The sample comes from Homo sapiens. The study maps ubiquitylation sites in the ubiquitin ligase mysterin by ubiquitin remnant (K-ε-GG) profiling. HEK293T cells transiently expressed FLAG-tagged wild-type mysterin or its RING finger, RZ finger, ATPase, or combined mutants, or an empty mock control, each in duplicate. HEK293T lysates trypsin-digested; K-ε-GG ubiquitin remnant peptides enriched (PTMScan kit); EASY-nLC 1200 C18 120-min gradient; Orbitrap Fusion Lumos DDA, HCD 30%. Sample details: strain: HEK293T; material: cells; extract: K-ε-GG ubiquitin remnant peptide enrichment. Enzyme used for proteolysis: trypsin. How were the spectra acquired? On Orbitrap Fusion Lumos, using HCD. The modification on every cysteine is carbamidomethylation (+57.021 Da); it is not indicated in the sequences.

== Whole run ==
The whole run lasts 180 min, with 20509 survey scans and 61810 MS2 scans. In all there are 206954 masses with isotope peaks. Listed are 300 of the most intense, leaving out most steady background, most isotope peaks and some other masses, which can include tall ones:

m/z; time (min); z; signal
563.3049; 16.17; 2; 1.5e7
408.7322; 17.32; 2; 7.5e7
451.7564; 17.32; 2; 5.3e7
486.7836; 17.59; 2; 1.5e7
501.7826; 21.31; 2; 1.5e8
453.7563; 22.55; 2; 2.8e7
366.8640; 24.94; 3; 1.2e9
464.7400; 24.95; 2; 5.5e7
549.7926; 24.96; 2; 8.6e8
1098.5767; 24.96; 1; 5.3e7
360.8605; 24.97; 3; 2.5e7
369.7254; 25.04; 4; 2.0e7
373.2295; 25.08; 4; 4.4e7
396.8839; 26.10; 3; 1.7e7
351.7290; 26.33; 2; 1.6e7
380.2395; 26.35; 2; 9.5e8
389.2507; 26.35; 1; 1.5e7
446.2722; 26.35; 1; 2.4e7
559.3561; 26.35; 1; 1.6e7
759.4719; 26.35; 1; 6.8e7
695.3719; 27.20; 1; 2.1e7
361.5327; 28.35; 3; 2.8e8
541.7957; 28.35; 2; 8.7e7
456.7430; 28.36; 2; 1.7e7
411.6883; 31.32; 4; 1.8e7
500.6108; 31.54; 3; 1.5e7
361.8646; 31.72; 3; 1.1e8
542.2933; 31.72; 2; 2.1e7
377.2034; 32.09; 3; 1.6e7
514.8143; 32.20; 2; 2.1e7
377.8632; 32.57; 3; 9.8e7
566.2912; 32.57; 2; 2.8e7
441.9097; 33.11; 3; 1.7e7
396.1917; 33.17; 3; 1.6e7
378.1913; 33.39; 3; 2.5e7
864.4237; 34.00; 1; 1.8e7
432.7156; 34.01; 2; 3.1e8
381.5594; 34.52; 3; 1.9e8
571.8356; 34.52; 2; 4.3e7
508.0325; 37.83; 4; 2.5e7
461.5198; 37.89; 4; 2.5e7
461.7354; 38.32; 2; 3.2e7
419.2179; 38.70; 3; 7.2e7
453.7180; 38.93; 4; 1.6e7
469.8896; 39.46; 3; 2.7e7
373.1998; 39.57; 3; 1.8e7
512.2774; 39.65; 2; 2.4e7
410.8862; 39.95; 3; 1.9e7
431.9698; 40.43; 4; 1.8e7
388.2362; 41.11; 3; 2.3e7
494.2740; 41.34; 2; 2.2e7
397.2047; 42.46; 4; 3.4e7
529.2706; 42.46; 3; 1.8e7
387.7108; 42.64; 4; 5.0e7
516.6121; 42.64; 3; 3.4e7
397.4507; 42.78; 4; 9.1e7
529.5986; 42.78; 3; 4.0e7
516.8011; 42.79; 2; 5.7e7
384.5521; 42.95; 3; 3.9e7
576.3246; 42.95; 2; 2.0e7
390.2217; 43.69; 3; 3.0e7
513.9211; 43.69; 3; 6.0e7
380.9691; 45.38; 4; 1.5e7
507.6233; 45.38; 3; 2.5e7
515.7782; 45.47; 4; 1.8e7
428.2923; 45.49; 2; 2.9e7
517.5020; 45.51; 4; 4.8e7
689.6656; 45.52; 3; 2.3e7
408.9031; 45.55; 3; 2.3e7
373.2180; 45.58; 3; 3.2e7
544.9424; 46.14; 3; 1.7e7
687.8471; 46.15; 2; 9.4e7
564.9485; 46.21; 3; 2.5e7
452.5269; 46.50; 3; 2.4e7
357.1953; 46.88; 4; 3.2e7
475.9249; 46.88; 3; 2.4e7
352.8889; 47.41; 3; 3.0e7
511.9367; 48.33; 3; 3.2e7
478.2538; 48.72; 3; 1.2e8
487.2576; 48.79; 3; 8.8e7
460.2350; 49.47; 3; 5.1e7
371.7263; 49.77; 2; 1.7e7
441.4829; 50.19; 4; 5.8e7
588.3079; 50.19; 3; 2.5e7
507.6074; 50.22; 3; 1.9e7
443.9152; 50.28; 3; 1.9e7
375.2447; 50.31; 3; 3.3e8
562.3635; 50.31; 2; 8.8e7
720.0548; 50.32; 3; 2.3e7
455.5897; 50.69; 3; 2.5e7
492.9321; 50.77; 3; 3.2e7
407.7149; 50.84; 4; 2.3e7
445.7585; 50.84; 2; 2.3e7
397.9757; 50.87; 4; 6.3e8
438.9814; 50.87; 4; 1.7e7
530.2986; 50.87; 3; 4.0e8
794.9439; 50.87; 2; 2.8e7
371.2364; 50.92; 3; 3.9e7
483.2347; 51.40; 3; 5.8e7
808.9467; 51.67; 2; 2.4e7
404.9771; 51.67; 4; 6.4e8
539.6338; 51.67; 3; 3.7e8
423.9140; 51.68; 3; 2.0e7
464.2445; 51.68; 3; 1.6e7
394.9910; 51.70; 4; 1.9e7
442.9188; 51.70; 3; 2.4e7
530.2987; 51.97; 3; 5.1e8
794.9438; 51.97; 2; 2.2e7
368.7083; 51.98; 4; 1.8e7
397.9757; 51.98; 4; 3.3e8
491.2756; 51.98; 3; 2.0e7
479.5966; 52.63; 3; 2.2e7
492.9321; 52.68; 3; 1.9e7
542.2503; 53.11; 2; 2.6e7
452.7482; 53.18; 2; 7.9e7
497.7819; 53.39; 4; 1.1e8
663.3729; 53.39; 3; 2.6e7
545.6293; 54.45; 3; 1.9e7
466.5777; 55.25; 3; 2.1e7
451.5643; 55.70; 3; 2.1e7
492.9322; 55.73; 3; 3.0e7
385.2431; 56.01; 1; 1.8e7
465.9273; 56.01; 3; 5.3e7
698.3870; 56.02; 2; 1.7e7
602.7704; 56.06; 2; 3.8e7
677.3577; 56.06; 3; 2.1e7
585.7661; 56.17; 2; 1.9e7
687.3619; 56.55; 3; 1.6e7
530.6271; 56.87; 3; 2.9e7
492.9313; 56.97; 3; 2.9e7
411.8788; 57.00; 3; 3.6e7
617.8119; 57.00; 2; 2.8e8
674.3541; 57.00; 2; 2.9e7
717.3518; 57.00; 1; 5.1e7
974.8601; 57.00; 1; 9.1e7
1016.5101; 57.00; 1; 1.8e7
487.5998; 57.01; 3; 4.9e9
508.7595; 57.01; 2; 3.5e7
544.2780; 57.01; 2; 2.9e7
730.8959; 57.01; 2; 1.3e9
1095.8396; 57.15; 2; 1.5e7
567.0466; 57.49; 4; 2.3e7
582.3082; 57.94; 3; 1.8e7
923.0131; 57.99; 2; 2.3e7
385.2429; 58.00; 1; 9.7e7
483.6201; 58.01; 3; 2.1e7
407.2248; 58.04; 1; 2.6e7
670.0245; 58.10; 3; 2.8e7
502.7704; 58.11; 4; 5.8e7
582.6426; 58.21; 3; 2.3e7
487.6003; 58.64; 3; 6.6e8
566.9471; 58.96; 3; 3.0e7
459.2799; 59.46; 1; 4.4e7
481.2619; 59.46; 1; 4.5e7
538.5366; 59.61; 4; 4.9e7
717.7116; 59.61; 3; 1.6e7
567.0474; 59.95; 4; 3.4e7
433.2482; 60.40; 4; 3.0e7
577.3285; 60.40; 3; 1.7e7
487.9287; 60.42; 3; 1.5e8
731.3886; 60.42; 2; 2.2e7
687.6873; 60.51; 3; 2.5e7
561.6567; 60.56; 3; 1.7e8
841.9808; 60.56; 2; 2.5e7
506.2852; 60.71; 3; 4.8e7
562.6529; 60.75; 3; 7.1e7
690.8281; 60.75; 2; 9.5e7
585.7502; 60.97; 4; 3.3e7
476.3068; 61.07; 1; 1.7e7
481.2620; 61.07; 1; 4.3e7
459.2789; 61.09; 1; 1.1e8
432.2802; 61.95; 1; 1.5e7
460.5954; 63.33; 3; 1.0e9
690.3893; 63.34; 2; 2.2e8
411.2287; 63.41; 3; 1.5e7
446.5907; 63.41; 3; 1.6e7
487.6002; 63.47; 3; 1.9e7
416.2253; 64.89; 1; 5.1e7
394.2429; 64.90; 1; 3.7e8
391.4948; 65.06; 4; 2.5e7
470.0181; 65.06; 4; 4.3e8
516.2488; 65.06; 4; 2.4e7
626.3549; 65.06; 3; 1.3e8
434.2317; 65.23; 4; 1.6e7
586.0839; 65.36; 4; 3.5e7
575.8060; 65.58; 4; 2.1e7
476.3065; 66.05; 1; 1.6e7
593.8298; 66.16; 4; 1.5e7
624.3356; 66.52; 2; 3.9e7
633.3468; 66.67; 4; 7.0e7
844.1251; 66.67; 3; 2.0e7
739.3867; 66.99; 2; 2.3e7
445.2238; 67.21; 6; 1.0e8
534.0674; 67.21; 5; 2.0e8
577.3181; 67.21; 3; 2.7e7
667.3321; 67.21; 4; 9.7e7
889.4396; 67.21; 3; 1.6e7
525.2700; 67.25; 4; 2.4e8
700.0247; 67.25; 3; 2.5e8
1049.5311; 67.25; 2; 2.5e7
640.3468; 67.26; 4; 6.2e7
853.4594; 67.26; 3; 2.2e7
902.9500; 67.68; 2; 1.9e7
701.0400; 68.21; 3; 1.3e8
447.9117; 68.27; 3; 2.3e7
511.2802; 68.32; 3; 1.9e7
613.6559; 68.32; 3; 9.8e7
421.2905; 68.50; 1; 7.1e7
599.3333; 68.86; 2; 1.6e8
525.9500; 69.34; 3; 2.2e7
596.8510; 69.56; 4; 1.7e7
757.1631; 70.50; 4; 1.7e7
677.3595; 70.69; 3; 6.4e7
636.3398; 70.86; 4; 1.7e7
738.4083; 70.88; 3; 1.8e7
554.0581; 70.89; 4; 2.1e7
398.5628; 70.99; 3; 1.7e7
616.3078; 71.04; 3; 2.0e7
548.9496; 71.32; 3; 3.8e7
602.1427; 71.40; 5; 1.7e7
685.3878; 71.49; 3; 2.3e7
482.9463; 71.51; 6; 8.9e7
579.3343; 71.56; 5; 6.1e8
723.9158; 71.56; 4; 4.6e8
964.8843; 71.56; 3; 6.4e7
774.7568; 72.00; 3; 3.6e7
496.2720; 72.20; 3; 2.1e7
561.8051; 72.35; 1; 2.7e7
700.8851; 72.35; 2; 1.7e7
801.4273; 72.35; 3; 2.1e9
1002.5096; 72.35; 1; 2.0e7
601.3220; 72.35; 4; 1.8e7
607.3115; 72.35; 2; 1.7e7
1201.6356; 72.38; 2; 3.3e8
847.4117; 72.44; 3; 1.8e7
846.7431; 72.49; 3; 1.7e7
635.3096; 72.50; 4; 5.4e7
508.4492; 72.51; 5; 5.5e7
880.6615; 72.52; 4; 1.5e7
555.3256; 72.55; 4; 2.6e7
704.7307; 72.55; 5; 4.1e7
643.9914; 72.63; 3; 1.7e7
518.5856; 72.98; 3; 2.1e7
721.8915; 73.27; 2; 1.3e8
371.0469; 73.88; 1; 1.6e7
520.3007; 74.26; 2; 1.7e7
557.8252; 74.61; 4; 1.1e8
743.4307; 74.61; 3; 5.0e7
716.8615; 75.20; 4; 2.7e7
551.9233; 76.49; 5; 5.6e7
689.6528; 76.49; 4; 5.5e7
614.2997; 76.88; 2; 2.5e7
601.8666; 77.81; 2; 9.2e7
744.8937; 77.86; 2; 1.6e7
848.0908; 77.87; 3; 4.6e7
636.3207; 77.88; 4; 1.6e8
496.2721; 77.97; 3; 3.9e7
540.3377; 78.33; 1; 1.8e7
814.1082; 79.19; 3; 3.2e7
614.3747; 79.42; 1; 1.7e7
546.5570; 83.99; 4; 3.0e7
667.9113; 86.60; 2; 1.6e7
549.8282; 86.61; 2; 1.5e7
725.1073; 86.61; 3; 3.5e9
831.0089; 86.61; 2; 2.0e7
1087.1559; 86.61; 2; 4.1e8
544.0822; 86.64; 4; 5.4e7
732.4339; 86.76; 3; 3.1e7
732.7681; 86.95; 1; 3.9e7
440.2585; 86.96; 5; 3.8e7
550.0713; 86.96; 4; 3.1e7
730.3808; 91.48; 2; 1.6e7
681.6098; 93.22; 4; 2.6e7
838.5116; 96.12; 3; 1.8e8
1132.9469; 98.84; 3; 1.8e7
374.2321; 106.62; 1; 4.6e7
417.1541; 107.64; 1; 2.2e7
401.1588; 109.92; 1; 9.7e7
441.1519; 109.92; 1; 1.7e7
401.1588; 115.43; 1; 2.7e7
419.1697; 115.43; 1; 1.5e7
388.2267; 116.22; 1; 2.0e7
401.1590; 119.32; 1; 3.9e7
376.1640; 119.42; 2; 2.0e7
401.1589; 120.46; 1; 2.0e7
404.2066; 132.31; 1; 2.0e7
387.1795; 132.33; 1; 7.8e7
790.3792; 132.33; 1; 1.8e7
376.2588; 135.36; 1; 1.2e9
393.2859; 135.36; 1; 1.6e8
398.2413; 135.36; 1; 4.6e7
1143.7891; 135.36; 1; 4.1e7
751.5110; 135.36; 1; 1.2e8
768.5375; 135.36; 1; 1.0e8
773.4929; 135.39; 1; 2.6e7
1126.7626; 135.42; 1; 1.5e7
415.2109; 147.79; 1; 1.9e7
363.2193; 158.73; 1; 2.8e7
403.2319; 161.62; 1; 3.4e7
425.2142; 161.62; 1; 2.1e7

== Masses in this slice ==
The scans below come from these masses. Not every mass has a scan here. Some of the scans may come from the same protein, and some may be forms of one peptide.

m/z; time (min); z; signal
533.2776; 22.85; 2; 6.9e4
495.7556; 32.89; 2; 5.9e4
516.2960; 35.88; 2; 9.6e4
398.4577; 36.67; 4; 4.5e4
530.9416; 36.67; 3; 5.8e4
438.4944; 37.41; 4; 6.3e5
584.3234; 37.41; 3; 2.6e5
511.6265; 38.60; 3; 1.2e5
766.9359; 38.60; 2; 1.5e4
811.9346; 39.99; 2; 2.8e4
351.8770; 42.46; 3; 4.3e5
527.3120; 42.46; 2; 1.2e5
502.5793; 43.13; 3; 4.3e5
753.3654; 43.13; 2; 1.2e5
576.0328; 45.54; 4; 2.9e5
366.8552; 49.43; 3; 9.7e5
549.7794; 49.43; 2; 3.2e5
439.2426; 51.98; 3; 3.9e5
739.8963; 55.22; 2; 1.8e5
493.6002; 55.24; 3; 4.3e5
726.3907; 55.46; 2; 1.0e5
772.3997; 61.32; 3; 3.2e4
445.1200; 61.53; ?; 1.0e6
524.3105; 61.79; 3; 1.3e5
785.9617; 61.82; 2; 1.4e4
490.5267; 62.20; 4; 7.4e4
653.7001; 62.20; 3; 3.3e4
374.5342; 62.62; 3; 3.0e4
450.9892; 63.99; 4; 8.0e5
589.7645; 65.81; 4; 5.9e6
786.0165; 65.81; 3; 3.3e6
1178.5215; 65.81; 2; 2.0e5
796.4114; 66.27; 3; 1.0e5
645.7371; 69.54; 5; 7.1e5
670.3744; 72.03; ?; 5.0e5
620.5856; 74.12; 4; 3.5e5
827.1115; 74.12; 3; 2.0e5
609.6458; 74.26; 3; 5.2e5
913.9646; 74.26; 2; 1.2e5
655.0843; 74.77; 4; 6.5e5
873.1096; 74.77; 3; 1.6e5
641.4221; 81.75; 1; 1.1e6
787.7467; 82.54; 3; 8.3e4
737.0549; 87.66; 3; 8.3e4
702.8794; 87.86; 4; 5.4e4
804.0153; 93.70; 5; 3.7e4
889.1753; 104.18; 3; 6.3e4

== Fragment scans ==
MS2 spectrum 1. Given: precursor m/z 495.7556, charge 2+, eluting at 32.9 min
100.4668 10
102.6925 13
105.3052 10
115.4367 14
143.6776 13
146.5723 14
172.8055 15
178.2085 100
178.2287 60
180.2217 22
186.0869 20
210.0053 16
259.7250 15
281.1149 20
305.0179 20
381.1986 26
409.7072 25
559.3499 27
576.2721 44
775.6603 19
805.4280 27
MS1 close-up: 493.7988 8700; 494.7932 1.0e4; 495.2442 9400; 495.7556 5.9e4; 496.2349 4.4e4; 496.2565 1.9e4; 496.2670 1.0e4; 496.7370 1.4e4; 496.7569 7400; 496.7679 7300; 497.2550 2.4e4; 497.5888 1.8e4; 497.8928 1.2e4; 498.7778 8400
Assignment: ANMDGLK[+114.0429]K
Confidence: likely, 75%
Runners-up: ANMDGLKK[+114.0429] - unlikely, 15%
From: Signal recognition particle 14 kDa protein (SRP14, P37108)
Peak assignments for the first candidate: y6 at 805.4280 | y4 at 559.3499 | b2 at 186.0869

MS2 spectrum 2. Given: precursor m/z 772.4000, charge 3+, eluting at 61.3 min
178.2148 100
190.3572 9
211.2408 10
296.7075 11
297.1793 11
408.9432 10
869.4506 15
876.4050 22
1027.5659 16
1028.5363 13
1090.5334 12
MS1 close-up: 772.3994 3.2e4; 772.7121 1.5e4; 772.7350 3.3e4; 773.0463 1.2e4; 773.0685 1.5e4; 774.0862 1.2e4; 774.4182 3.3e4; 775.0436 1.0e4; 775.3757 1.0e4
Assignment: RLGIEK[+114.0429]TDPTTLTDEEINR
Confidence: possible, 60%
From: C-1-tetrahydrofolate synthase, cytoplasmic (MTHFD1, P11586), if the peptide is right
Peak assignments: y7 at 876.4050 | b8 at 1027.5659 | y9 at 1090.5334

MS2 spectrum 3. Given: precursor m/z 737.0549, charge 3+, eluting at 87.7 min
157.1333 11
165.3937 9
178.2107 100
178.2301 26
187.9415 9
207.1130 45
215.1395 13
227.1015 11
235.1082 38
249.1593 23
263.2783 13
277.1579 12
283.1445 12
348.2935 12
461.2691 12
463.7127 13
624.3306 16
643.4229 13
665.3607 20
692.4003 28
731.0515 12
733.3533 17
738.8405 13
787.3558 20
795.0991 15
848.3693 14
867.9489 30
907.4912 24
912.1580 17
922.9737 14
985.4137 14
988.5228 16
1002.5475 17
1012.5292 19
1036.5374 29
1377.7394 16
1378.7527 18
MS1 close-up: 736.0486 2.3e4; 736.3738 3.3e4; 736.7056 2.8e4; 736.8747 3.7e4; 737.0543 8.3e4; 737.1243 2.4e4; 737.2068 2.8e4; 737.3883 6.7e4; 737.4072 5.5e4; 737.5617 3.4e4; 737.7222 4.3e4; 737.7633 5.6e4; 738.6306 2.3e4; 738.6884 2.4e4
Assignment: AYIQENLELVEK[+114.0429]GFSNLK
Confidence: probable, 90%
From: C-1-tetrahydrofolate synthase, cytoplasmic (MTHFD1, P11586)
Peak assignments: a2 at 207.1130 | b2 at 235.1082 | y8 at 1036.5374 | y7 at 907.4912 | y6 at 665.3607 | y11 iso1 at 1378.7527 | y11 at 1377.7394 | y15-NH3++ at 922.9737 | y4 at 461.2691 | parent-H2O+++ at 731.0515

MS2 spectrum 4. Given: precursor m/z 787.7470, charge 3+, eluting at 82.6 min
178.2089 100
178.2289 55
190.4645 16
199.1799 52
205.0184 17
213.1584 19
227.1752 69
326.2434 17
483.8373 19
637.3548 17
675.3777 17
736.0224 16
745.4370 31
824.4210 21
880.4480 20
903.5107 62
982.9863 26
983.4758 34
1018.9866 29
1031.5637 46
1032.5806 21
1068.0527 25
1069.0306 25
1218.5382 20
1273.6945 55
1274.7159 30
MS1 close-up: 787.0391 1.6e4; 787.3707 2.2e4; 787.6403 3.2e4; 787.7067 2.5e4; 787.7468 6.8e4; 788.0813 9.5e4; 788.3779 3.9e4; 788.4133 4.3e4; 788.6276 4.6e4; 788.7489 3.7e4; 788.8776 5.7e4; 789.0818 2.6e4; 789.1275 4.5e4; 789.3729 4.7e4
Assignment: ILVAGDSMDSVK[+114.0429]QSAALCLLR
Confidence: probable, 90%
From: AP-2 complex subunit alpha-1 (AP2A1, O95782)
Peak assignments: b2 at 227.1752 | y8 at 903.5107 | y10 at 1273.6945 | a2 at 199.1799 | y9 at 1031.5637 | y6 at 745.4370 | y17++ at 982.9863 | int(LV) at 213.1584 | y10++ at 637.3548 | b3 at 326.2434

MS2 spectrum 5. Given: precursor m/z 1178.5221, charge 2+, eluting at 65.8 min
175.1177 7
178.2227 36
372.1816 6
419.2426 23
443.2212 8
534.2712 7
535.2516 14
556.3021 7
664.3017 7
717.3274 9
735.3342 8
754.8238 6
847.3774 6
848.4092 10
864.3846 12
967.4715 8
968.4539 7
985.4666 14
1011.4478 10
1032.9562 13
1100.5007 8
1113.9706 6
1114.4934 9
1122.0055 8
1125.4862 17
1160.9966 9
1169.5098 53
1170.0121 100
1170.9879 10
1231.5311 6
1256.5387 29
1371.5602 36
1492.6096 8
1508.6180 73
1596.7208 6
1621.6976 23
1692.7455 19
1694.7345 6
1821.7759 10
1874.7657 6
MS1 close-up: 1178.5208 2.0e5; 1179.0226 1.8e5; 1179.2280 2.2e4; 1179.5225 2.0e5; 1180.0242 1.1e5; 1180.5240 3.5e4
Assignment: EYK[+114.0429]EAIHDMNFSNEDMIR
Confidence: confident, 99%
From: Transcription elongation factor A protein-like 4 (TCEAL4, Q96EI5)
Peak assignments: parent-NH3++ at 1170.0121 | y12 at 1508.6180 | parent-H2O++ at 1169.5098 | y11 at 1371.5602 | y10 at 1256.5387 | y3 at 419.2426 | y13 at 1621.6976 | y14 at 1692.7455 | y9 at 1125.4862 | b3 at 535.2516 | b7 at 985.4666 | y7 at 864.3846 | y8 at 1011.4478 | b6 at 848.4092 | y15 at 1821.7759 | b5-H2O at 717.3274 | int(K[+114.0429]EA) at 443.2212 | b7-H2O at 967.4715 | b8 at 1100.5007 | b5 at 735.3342 | y4 at 534.2712 | b7-NH3 at 968.4539 | y1 at 175.1177 | b4 at 664.3017 | b9 at 1231.5311 | y12++ at 754.8238 | b13++ at 847.3774

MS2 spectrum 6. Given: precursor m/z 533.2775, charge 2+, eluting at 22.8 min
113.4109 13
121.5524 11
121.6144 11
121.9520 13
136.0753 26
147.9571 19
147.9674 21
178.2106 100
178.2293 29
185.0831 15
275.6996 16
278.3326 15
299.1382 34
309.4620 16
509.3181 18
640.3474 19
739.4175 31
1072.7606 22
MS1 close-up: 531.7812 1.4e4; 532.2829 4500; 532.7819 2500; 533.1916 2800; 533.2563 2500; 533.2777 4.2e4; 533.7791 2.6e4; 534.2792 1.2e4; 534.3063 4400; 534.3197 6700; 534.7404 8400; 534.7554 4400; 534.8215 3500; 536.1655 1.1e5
Assignment: YYVGHK[+114.0429]GK
Confidence: possible, 60%
Runners-up: YYVGHKGK[+114.0429] - unlikely, 25%
From: Protein mago nashi homolog 2 (MAGOHB, Q96A72) (or a close relative)
Peak assignments for the first candidate: a2 at 299.1382 | y6 at 739.4175 | immonium Y at 136.0753 | y5 at 640.3474

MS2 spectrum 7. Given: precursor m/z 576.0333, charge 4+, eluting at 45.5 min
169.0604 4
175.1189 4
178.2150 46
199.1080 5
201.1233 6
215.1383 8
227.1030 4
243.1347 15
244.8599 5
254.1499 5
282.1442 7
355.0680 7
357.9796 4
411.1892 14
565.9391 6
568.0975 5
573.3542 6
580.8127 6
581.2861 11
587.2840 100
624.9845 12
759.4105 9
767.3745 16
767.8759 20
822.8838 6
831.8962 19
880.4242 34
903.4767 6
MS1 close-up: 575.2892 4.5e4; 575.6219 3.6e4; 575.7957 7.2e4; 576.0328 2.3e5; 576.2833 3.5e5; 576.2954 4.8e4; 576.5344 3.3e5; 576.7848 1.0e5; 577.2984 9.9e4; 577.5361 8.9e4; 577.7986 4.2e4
Assignment: EGLELPEDEEEKKK[+114.0429]QEEK
Confidence: unlikely, 35%
Runners-up: EGLELPEDEEEKK[+114.0429]KQEEK - unlikely, 30%; EGLELPEDEEEK[+114.0429]KKQEEK - unlikely, 20%
From: Heat shock protein HSP 90-alpha (HSP90AA1, P07900) (or a close relative)
Peak assignments for the first candidate: y13+++ at 587.2840 | y13++ at 880.4242 | y11++ iso1 at 767.8759 | y12++ at 831.8962 | y11++ at 767.3745 | int(LE) at 243.1347 | b4-H2O at 411.1892 | y14+++ at 624.9845 | int(LE-CO) at 215.1383 | b3-H2O at 282.1442 | y12-H2O++ at 822.8838 | y8++ at 580.8127 | int(PE-CO) at 199.1080 | int(PE) at 227.1030 | b2-H2O at 169.0604

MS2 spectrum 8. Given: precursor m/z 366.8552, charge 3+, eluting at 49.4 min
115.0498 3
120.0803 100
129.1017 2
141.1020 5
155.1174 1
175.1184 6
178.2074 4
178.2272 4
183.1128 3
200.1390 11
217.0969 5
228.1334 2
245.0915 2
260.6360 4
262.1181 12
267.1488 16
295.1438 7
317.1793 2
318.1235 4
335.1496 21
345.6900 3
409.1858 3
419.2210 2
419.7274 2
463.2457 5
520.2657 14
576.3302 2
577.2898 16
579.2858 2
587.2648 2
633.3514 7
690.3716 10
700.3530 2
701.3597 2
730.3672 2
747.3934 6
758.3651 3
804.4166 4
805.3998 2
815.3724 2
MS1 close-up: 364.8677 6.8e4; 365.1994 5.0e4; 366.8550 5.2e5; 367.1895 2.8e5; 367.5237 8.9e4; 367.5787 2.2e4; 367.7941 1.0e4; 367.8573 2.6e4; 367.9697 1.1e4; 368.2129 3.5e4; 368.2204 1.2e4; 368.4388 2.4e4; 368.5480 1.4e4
Assignment: FFNIK[+114.0429]CR
Confidence: confident, 99%
From: C-1-tetrahydrofolate synthase, cytoplasmic (MTHFD1, P11586) (or a close relative)
Peak assignments: immonium F at 120.0803 | y2 at 335.1496 | a2 at 267.1488 | y3 at 577.2898 | int(FN) at 262.1181 | int(NI-CO) at 200.1390 | y4 at 690.3716 | b2 at 295.1438 | b5-NH3 at 747.3934 | y1 at 175.1184 | y2-NH3 at 318.1235 | y5 at 804.4166 | b3 at 409.1858 | y4++ at 345.6900 | int(NI) at 228.1334

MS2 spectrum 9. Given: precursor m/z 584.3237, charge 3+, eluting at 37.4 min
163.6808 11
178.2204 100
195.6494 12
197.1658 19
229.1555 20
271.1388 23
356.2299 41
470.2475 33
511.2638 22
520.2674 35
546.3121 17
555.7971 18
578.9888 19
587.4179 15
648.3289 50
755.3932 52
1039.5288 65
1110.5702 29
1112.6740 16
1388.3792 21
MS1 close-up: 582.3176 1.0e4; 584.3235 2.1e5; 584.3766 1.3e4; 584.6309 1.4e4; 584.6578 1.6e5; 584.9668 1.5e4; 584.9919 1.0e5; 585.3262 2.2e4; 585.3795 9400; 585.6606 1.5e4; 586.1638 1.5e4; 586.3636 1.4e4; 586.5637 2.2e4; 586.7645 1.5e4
Assignment: KITIGQAPTEK[+114.0429]GHTR
Confidence: probable, 90%
From: C-1-tetrahydrofolate synthase, cytoplasmic (MTHFD1, P11586)
Peak assignments: y8 at 1039.5288 | y13++ at 755.3932 | y11++ at 648.3289 | y8++ at 520.2674 | y4 at 470.2475 | y9 at 1110.5702 | y8-H2O++ at 511.2638

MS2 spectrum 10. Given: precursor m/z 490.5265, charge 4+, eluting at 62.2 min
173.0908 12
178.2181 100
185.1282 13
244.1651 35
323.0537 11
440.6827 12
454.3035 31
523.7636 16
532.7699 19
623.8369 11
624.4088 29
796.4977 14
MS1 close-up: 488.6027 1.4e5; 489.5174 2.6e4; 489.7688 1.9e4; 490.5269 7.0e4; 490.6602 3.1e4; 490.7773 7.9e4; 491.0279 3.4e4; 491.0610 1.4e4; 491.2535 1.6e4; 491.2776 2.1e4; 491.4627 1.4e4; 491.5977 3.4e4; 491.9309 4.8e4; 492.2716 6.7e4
Assignment: ALK[+114.0429]MHGGGPTVTAGLPLPK
Confidence: probable, 90%
From: C-1-tetrahydrofolate synthase, cytoplasmic (MTHFD1, P11586)
Peak assignments: y2 at 244.1651 | y4 at 454.3035 | y6 at 624.4088 | b10++ at 532.7699 | b10-H2O++ at 523.7636 | y8 at 796.4977 | b2 at 185.1282 | int(TA) at 173.0908

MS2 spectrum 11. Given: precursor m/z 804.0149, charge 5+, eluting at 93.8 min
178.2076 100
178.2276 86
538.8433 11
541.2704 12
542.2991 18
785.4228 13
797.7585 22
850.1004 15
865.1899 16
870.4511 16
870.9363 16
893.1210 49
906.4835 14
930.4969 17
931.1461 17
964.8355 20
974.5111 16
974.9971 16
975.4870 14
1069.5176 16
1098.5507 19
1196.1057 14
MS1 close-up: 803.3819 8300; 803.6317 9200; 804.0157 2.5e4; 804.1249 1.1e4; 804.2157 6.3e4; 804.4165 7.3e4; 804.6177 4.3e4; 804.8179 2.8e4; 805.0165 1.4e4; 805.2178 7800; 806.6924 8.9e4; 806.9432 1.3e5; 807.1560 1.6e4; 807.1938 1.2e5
Assignment: DAIK[+114.0429]PNLMQTLEGTPVFVHAGPFANIAHGNSSIIADR
Confidence: possible, 60%
From: C-1-tetrahydrofolate synthase, cytoplasmic (MTHFD1, P11586), if the peptide is right
Peak assignments: y26+++ at 893.1210 | b4 at 542.2991 | y19++ at 974.5111 | y10 at 1069.5176 | y17++ at 870.4511 | y25+++ at 850.1004

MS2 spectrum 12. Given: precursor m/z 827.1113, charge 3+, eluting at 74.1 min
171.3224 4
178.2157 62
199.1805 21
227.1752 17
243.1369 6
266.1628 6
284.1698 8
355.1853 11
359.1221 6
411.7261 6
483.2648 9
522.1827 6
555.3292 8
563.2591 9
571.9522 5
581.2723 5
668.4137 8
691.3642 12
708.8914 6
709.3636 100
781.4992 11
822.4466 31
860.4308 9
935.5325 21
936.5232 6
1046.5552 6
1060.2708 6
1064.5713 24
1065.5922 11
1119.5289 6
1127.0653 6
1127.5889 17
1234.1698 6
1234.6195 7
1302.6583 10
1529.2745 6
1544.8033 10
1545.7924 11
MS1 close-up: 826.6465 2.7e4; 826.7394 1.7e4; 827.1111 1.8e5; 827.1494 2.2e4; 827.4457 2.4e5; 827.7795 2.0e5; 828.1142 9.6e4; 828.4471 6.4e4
Assignment: IIAQK[+114.0429]IYGADDIELLPEAQHK
Confidence: confident, 99%
From: C-1-tetrahydrofolate synthase, cytoplasmic (MTHFD1, P11586)
Peak assignments: y6 at 709.3636 | y7 at 822.4466 | y9 at 1064.5713 | a2 at 199.1805 | y8 at 935.5325 | b2 at 227.1752 | y6-H2O at 691.3642 | y6++ at 355.1853 | b6 at 781.4992 | b11 at 1302.6583 | b13 at 1544.8033 | int(PEAQH) at 563.2591 | y4 at 483.2648 | b5 at 668.4137 | y2 at 284.1698 | y9-H2O at 1046.5552 | y7++ at 411.7261 | int(GADD) at 359.1221 | y19++ at 1127.0653 | y2-H2O at 266.1628

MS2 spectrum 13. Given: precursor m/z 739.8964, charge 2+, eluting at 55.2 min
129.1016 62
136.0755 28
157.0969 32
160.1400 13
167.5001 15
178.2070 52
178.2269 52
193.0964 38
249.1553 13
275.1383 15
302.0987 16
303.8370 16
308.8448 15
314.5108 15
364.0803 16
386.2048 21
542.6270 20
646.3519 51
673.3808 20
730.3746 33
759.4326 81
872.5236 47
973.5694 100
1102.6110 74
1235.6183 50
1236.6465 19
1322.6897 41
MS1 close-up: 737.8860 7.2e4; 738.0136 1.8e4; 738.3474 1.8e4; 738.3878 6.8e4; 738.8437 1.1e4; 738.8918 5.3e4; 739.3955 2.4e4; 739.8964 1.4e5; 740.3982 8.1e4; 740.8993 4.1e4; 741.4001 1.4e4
Assignment: GVGYETILK[+114.0429]EQK
Confidence: confident, 99%
From: G-protein coupled receptor family C group 5 member C (GPRC5C, Q9NQ84)
Peak assignments: y7 at 973.5694 | y5 at 759.4326 | y8 at 1102.6110 | a2 at 129.1016 | y4 at 646.3519 | y6 at 872.5236 | y10 at 1322.6897 | b2 at 157.0969 | immonium Y at 136.0755 | y3-H2O at 386.2048

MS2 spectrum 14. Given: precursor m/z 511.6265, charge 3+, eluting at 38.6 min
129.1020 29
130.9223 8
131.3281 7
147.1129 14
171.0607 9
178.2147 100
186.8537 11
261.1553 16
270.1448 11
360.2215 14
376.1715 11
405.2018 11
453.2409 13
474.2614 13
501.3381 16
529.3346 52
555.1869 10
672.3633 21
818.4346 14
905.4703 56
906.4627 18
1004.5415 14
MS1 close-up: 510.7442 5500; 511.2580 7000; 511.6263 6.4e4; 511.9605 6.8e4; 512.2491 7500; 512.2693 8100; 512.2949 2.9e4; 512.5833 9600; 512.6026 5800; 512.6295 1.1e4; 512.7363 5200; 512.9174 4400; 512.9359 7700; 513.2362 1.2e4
Assignment: KISTVVSSK[+114.0429]EVNK
Confidence: confident, 99%
From: Signal recognition particle 14 kDa protein (SRP14, P37108)
Peak assignments: y7 at 905.4703 | b5 at 529.3346 | y1-H2O at 129.1020 | y2 at 261.1553 | a5 at 501.3381 | y3 at 360.2215 | y1 at 147.1129 | y8 at 1004.5415 | y6 at 818.4346 | y7++ at 453.2409

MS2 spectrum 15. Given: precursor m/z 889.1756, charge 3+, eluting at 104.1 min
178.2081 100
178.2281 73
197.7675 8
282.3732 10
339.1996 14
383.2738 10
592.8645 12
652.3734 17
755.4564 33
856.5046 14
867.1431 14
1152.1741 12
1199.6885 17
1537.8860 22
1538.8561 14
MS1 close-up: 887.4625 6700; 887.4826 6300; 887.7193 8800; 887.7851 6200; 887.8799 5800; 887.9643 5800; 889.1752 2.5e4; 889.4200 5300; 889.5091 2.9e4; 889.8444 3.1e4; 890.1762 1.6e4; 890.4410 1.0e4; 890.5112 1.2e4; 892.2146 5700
Assignment: YSLPASPSVILPIQVMLTPLQK[+114.0429]R
Confidence: possible, 60%
From: RAD50-interacting protein 1 (RINT1, Q6NUQ1), if the peptide is right
Peak assignments: y5 at 755.4564 | y12 at 1537.8860 | y9 at 1199.6885 | y6 at 856.5046

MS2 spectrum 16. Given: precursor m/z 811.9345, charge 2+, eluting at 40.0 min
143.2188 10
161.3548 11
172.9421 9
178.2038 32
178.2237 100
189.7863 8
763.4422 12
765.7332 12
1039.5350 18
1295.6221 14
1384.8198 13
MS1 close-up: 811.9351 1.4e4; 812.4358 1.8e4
Assignment: ITIGQAPTEK[+114.0429]GHTR
Confidence: possible, 60%
From: C-1-tetrahydrofolate synthase, cytoplasmic (MTHFD1, P11586), if the peptide is right
Peak assignments: y8 at 1039.5350 | y11 at 1295.6221

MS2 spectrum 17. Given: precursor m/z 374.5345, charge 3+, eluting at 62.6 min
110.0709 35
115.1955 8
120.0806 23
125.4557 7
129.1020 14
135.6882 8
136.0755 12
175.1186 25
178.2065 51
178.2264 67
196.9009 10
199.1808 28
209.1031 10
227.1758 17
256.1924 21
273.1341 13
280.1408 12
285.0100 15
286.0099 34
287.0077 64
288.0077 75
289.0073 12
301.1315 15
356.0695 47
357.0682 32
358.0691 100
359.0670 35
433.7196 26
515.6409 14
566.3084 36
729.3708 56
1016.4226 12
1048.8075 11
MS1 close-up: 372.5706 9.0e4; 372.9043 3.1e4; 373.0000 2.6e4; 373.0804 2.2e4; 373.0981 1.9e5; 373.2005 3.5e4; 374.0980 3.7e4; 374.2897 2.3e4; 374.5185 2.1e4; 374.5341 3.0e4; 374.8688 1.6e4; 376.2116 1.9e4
Assignment: not identified

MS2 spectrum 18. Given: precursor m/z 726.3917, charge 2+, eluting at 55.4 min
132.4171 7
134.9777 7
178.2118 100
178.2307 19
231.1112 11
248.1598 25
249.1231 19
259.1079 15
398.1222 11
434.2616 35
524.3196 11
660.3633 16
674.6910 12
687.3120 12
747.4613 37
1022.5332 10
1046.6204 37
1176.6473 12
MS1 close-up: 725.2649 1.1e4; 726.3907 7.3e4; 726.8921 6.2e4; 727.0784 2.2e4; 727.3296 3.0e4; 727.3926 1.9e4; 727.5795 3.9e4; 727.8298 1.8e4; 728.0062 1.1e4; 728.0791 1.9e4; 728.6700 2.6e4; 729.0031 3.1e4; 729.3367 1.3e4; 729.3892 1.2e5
Assignment: EFEGK[+114.0429]TLVSVTK
Confidence: probable, 90%
From: Heat shock protein HSP 90-alpha (HSP90AA1, P07900) (or a close relative)
Peak assignments: y7 at 747.4613 | y9 at 1046.6204 | y4 at 434.2616 | y2 at 248.1598 | a2 at 249.1231 | b2-H2O at 259.1079 | b5-H2O at 687.3120

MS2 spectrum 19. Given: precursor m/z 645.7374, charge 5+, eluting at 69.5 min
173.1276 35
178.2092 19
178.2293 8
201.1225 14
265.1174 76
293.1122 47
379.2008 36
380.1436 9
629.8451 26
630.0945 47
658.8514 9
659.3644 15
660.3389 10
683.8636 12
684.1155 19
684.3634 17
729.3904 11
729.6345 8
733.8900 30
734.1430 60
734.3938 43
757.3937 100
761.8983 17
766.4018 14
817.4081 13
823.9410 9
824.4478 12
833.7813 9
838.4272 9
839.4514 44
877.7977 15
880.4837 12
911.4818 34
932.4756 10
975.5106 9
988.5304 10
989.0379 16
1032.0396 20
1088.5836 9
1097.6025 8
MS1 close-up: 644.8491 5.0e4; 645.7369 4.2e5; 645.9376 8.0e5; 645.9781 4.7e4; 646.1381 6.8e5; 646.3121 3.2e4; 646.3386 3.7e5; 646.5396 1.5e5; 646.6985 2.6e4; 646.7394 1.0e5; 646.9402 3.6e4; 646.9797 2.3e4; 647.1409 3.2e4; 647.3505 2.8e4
Assignment: YESLTDPSKLDSGK[+114.0429]ELHINLIPNKQDR
Confidence: possible, 50%
Runners-up: YESLTDPSK[+114.0429]LDSGKELHINLIPNKQDR - unlikely, 35%
From: Heat shock protein HSP 90-alpha (HSP90AA1, P07900)
Peak assignments for the first candidate: y6 at 757.3937 | a2 at 265.1174 | b2 at 293.1122 | y21+++ at 839.4514 | y6++ at 379.2008 | int(SL-CO) at 173.1276 | y23+++ at 911.4818 | y16++ iso1 at 989.0379 | y16+++ at 659.3644 | y22+++ at 877.7977 | int(SL) at 201.1225 | y5 at 660.3389 | y16++ at 988.5304 | b3 at 380.1436 | y9 at 1097.6025

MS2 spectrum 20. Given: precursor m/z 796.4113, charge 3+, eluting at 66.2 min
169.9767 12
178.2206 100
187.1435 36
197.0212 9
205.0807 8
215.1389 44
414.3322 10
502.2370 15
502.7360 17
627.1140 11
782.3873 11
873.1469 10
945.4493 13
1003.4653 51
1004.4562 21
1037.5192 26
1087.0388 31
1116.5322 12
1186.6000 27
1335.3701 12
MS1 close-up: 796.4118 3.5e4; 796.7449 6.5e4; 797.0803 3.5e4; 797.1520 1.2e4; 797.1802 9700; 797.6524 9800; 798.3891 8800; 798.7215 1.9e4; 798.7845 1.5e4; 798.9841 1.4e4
Assignment: TLVSVTK[+114.0429]EGLELPEDEEEKK
Confidence: possible, 60%
From: Heat shock protein HSP 90-alpha (HSP90AA1, P07900), if the peptide is right
Peak assignments: y8 at 1003.4653 | b2 at 215.1389 | a2 at 187.1435 | y18++ at 1087.0388 | y17++ at 1037.5192 | y8++ iso1 at 502.7360 | y8++ at 502.2370 | y9 at 1116.5322

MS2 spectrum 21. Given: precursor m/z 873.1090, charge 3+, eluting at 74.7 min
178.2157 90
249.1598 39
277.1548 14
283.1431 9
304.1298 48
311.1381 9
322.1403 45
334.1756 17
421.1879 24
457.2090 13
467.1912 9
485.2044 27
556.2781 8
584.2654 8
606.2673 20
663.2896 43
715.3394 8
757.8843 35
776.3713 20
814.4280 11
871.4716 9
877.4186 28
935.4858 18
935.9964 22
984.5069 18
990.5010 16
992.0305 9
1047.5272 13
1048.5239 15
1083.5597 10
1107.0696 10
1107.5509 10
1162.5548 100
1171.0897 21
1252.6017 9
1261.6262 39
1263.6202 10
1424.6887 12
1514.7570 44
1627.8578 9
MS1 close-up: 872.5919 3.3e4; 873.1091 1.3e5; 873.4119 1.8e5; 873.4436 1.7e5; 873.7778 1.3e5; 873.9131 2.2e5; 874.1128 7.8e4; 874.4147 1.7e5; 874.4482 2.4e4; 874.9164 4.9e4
Assignment: IYGADDIELLPEAQHK[+114.0429]AEVYTK
Confidence: possible, 50%
Runners-up: IYGADDIELLPEAQHKAEVYTK[+114.0429] - possible, 40%
From: C-1-tetrahydrofolate synthase, cytoplasmic (MTHFD1, P11586)
Peak assignments for the first candidate: y12 at 1514.7570 | a2 at 249.1598 | y12++ at 757.8843 | y20++ at 1171.0897 | y15++ at 935.4858 | b3 at 334.1756 | b2 at 277.1548 | y13++ at 814.4280 | y18++ at 1107.0696 | y13 at 1627.8578 | y21++ at 1252.6017 | y16++ at 992.0305

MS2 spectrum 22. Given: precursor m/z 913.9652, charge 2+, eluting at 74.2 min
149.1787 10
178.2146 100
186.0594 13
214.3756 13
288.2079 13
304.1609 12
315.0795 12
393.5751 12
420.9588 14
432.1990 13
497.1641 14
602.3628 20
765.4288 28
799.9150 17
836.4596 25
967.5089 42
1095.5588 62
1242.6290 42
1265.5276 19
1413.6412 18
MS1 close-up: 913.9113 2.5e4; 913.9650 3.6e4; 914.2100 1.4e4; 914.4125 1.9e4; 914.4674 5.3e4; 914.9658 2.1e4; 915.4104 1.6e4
Assignment: EVNK[+114.0429]FQMAYSNLLR
Confidence: confident, 99%
From: Signal recognition particle 14 kDa protein (SRP14, P37108)
Peak assignments: y9 at 1095.5588 | y10 at 1242.6290 | y8 at 967.5089 | y6 at 765.4288 | y7 at 836.4596 | y5 at 602.3628 | y12++ at 799.9150 | y2 at 288.2079

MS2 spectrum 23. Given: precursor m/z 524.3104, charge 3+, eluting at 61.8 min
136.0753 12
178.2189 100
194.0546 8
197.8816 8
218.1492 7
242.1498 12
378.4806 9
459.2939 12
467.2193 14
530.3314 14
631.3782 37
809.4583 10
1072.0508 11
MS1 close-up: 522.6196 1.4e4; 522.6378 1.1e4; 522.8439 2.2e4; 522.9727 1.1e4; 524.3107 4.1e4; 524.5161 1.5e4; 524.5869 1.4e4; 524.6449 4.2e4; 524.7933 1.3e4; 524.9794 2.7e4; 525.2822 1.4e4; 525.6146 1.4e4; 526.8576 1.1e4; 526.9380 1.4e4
Assignment: LQK[+114.0429]LETLTALQAK
Confidence: probable, 90%
From: Acyl-CoA-binding domain-containing protein 5 (ACBD5, Q5T8D3)
Peak assignments: y6 at 631.3782 | y5 at 530.3314 | b2 at 242.1498 | y4 at 459.2939 | b6-H2O at 809.4583 | y2 at 218.1492

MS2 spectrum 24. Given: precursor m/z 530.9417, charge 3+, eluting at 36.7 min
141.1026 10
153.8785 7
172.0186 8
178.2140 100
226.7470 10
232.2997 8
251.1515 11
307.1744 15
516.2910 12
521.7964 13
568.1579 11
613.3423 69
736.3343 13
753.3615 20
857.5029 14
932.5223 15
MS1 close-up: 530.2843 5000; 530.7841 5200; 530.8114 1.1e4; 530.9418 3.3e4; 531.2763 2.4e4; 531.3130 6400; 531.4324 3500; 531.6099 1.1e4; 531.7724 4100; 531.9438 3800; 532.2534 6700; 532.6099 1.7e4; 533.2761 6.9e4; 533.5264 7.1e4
Assignment: HLGGGEGQK[+114.0429]PGGNIR
Confidence: probable, 90%
From: Protein BEX4 (BEX4, Q9NWD9)
Peak assignments: y6 at 613.3423 | y6++ at 307.1744 | b8 at 736.3343 | y5 at 516.2910 | b2 at 251.1515

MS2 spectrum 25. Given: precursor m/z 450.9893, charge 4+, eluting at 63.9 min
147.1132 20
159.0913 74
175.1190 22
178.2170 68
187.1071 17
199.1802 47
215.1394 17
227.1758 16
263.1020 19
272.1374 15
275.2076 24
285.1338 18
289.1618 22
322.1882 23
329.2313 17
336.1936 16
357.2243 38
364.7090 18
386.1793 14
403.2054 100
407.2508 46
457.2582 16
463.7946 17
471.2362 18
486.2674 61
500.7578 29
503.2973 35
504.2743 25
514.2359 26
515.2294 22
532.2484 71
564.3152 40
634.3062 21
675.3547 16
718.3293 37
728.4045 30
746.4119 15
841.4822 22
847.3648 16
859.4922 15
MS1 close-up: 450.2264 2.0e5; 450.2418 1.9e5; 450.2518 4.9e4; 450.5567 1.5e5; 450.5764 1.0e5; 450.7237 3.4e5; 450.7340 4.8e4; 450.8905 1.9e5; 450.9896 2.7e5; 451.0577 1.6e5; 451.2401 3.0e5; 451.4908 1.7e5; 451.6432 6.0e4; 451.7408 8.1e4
Assignment: RSIEK[+114.0429]LLEWENNR
Confidence: confident, 99%
From: Cysteine-rich hydrophobic domain-containing protein 2 (CHIC2, Q9UKJ5)
Peak assignments: y3 at 403.2054 | immonium W at 159.0913 | y4 at 532.2484 | b4 at 486.2674 | int(LL-CO) at 199.1802 | b3 at 357.2243 | y5 at 718.3293 | b5 at 728.4045 | y4-H2O at 514.2359 | b6 at 841.4822 | y1 at 175.1190 | y2 at 289.1618 | b5++ at 364.7090 | a3 at 329.2313 | int(LL) at 227.1758 | y6 at 847.3648 | y2-NH3 at 272.1374 | y3-NH3 at 386.1793

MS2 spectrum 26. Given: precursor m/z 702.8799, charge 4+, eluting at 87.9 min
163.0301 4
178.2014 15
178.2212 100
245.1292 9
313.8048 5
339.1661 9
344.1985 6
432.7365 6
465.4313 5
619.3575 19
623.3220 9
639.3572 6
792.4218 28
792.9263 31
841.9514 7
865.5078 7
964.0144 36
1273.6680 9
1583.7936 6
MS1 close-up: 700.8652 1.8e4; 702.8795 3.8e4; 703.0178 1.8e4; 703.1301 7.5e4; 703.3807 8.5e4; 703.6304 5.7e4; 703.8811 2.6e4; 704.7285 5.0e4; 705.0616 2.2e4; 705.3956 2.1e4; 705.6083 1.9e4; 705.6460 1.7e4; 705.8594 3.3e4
Assignment: QLNVNAK[+114.0429]PFVPNVHAAEFVPSFLR
Confidence: probable, 90%
From: Isoform 2 of Eukaryotic peptide chain release factor GTP-binding subunit ERF3A (GSPT1, P15170-2) (or a close relative)
Peak assignments: y17++ at 964.0144 | y14++ iso1 at 792.9263 | y14++ at 792.4218 | y5 at 619.3575 | y11 at 1273.6680 | int(PF) at 245.1292 | b3-NH3 at 339.1661 | y15++ at 841.9514 | int(PFV) at 344.1985 | b7-H2O++ at 432.7365

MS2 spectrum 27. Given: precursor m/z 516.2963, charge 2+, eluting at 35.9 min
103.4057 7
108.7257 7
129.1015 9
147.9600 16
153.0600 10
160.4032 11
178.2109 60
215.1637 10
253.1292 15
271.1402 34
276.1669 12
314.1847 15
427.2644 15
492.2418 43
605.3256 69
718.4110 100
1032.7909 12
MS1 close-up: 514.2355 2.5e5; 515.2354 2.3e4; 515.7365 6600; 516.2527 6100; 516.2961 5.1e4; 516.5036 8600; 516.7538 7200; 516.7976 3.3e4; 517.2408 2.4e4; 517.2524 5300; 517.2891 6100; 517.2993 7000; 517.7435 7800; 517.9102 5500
Assignment: AK[+114.0429]LISETR
Confidence: confident, 99%
From: Motile sperm domain-containing protein 2 (MOSPD2, Q8NHP6)
Peak assignments: y6 at 718.4110 | y5 at 605.3256 | y4 at 492.2418 | b2 at 314.1847 | b3 at 427.2644 | y2 at 276.1669

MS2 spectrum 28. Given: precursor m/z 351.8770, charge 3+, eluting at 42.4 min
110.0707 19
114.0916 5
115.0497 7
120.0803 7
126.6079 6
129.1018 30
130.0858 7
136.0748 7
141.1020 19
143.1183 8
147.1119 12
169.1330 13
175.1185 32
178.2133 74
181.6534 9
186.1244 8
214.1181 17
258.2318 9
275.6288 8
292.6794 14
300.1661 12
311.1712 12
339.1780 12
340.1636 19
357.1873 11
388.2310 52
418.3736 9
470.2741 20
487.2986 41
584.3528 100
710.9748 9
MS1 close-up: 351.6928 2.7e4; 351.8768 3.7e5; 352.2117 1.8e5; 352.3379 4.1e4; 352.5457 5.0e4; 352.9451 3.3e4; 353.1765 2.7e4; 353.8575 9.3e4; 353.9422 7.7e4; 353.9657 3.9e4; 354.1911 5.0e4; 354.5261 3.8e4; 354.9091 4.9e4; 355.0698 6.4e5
Assignment: K[+114.0429]NLPVNVR
Confidence: confident, 99%
From: Cysteine-rich hydrophobic domain-containing protein 2 (CHIC2, Q9UKJ5)
Peak assignments: y5 at 584.3528 | y3 at 388.2310 | y4 at 487.2986 | y1 at 175.1185 | b3 at 470.2741 | b2-NH3 at 340.1636 | int(VN) at 214.1181 | y5++ at 292.6794 | b2-H2O at 339.1780 | int(PVN) at 311.1712 | b2 at 357.1873 | int(VN-CO) at 186.1244

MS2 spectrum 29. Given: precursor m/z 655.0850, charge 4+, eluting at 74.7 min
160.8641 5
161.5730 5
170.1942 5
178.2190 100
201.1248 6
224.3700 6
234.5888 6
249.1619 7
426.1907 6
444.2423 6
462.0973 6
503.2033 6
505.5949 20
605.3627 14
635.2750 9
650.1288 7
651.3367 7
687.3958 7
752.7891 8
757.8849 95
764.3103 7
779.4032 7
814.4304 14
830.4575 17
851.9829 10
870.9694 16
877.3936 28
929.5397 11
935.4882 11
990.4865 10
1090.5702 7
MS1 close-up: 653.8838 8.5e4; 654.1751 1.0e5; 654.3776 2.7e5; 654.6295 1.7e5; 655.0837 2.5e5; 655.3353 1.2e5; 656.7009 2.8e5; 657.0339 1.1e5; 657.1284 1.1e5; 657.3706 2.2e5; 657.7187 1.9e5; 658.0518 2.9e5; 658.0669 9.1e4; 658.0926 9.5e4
Assignment: IYGADDIELLPEAQHK[+114.0429]AEVYTK
Confidence: possible, 45%
Runners-up: IYGADDIELLPEAQHKAEVYTK[+114.0429] - unlikely, 15%
From: C-1-tetrahydrofolate synthase, cytoplasmic (MTHFD1, P11586), if the peptide is right
Peak assignments for the first candidate: y12++ at 757.8849 | b8 at 877.3936 | y12+++ at 505.5949 | y14++ at 870.9694 | y13++ at 814.4304 | y15++ at 935.4882 | b9 at 990.4865 | b6 at 635.2750 | a2 at 249.1619

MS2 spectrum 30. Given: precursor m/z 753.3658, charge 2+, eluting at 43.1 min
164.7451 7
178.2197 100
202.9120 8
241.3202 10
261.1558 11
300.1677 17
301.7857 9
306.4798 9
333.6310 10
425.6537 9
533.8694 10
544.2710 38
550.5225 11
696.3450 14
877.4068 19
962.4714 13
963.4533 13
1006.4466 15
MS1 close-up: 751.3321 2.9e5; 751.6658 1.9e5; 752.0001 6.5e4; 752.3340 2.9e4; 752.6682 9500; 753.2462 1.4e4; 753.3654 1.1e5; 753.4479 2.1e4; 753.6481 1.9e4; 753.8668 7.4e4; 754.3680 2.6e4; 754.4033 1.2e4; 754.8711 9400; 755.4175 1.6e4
Assignment: K[+114.0429]GTVEGFEPADNK
Confidence: probable, 90%
From: Signal recognition particle 14 kDa protein (SRP14, P37108)
Peak assignments: y5 at 544.2710 | y8 at 877.4068 | b2 at 300.1677 | y9 at 1006.4466 | b8 at 962.4714 | y2 at 261.1558

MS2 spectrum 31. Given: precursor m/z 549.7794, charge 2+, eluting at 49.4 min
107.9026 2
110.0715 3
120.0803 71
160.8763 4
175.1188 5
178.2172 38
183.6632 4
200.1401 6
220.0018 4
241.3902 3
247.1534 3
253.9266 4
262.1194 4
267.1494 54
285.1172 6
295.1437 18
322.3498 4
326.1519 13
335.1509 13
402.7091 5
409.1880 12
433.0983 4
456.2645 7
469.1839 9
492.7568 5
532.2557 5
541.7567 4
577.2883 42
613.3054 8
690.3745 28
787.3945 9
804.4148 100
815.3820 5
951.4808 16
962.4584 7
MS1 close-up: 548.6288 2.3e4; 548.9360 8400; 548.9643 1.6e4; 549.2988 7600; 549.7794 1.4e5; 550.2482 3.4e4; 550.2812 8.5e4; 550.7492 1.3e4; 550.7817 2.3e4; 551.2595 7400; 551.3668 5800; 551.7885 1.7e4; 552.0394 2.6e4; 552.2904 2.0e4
Same neutral mass as scan 8, at another charge and at about the same time. Shared peaks include that scan's b2, b3, y1, y2, y3, y4 and y5.
Assignment: FFNIK[+114.0429]CR
Confidence: confident, 99%
From: C-1-tetrahydrofolate synthase, cytoplasmic (MTHFD1, P11586) (or a close relative)
Peak assignments: y5 at 804.4148 | immonium F at 120.0803 | a2 at 267.1494 | y3 at 577.2883 | y4 at 690.3745 | b2 at 295.1437 | y6 at 951.4808 | y2 at 335.1509 | b3 at 409.1880 | y5-NH3 at 787.3945 | y1 at 175.1188 | y5++ at 402.7091 | int(FN) at 262.1194

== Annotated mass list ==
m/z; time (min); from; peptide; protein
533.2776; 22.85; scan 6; YYVGHK[+114.0429]GK (site uncertain); MAGOHB (or a close relative)
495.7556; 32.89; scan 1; ANMDGLK[+114.0429]K (site uncertain); SRP14
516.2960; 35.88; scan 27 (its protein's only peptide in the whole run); AK[+114.0429]LISETR; MOSPD2 (rests on one peptide)
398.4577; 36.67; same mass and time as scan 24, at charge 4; HLGGGEGQK[+114.0429]PGGNIR; BEX4
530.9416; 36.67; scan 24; HLGGGEGQK[+114.0429]PGGNIR; BEX4
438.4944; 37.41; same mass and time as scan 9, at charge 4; KITIGQAPTEK[+114.0429]GHTR; MTHFD1
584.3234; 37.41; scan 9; KITIGQAPTEK[+114.0429]GHTR; MTHFD1
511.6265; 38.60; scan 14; KISTVVSSK[+114.0429]EVNK; SRP14
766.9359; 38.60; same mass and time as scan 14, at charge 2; KISTVVSSK[+114.0429]EVNK; SRP14
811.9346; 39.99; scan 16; ITIGQAPTEK[+114.0429]GHTR (uncertain); MTHFD1, if the peptide is right
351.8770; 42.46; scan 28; K[+114.0429]NLPVNVR; CHIC2
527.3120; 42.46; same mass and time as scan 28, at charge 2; K[+114.0429]NLPVNVR; CHIC2
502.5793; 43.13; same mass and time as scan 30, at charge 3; K[+114.0429]GTVEGFEPADNK; SRP14
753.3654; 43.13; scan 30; K[+114.0429]GTVEGFEPADNK; SRP14
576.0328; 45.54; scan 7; EGLELPEDEEEKKK[+114.0429]QEEK (site uncertain); HSP90AA1 (or a close relative)
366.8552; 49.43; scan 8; FFNIK[+114.0429]CR; MTHFD1 (or a close relative)
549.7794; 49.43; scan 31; FFNIK[+114.0429]CR; MTHFD1 (or a close relative)
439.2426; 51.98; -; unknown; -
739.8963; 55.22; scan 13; GVGYETILK[+114.0429]EQK; GPRC5C
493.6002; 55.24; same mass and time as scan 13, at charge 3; GVGYETILK[+114.0429]EQK; GPRC5C
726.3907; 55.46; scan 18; EFEGK[+114.0429]TLVSVTK; HSP90AA1 (or a close relative)
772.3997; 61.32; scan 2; RLGIEK[+114.0429]TDPTTLTDEEINR (uncertain); MTHFD1, if the peptide is right
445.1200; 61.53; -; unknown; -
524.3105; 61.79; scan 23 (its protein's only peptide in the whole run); LQK[+114.0429]LETLTALQAK; ACBD5 (rests on one peptide)
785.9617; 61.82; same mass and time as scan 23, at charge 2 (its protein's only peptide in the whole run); LQK[+114.0429]LETLTALQAK; ACBD5 (rests on one peptide)
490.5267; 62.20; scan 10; ALK[+114.0429]MHGGGPTVTAGLPLPK; MTHFD1
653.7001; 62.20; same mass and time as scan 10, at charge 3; ALK[+114.0429]MHGGGPTVTAGLPLPK; MTHFD1
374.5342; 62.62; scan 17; unknown; -
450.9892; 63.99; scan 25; RSIEK[+114.0429]LLEWENNR; CHIC2
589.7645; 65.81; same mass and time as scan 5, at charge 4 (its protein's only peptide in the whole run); EYK[+114.0429]EAIHDMNFSNEDMIR; TCEAL4 (rests on one peptide)
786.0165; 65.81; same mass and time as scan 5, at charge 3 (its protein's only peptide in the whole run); EYK[+114.0429]EAIHDMNFSNEDMIR; TCEAL4 (rests on one peptide)
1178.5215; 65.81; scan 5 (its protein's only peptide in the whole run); EYK[+114.0429]EAIHDMNFSNEDMIR; TCEAL4 (rests on one peptide)
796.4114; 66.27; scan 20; TLVSVTK[+114.0429]EGLELPEDEEEKK (uncertain); HSP90AA1, if the peptide is right
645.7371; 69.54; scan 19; YESLTDPSKLDSGK[+114.0429]ELHINLIPNKQDR (site uncertain); HSP90AA1
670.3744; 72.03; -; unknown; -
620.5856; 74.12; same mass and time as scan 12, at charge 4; IIAQK[+114.0429]IYGADDIELLPEAQHK; MTHFD1
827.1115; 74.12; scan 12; IIAQK[+114.0429]IYGADDIELLPEAQHK; MTHFD1
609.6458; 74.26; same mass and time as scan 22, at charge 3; EVNK[+114.0429]FQMAYSNLLR; SRP14
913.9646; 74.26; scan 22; EVNK[+114.0429]FQMAYSNLLR; SRP14
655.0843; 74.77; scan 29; IYGADDIELLPEAQHK[+114.0429]AEVYTK (only a guess); MTHFD1, if the peptide is right
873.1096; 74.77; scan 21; IYGADDIELLPEAQHK[+114.0429]AEVYTK (site uncertain); MTHFD1
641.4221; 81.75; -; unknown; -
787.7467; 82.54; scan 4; ILVAGDSMDSVK[+114.0429]QSAALCLLR; AP2A1
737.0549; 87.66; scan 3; AYIQENLELVEK[+114.0429]GFSNLK; MTHFD1
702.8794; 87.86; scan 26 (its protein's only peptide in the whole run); QLNVNAK[+114.0429]PFVPNVHAAEFVPSFLR; GSPT1 (or a close relative) (rests on one peptide)
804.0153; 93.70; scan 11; DAIK[+114.0429]PNLMQTLEGTPVFVHAGPFANIAHGNSSIIADR (uncertain); MTHFD1, if the peptide is right
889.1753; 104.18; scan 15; YSLPASPSVILPIQVMLTPLQK[+114.0429]R (uncertain); RINT1, if the peptide is right

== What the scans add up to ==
- Scans 1, 14, 22 and 30: 4 peptides of Signal recognition particle 14 kDa protein (SRP14, P37108). These scans cover residues 43-55 and 66-96 of its 136 residues.
- Scans 3, 8, 9, 10, 12, 21 and 31: 6 peptides of C-1-tetrahydrofolate synthase, cytoplasmic (MTHFD1, P11586). These scans cover residues 543-557, 680-686, 703-739 and 828-854 of its 935 residues. 1 of the peptides could also come from a close relative. Scans 2, 11, 16 and 29 may belong here too.
- Scans 7, 18 and 19: 3 peptides of Heat shock protein HSP 90-alpha (HSP90AA1, P07900). These scans cover residues 61-87 and 535-564 of its 732 residues. 2 of the peptides could also come from a close relative. Scan 20 may belong here too.
- Scans 25 and 28: 2 peptides of Cysteine-rich hydrophobic domain-containing protein 2 (CHIC2, Q9UKJ5). These scans cover residues 77-84 and 113-125 of its 165 residues.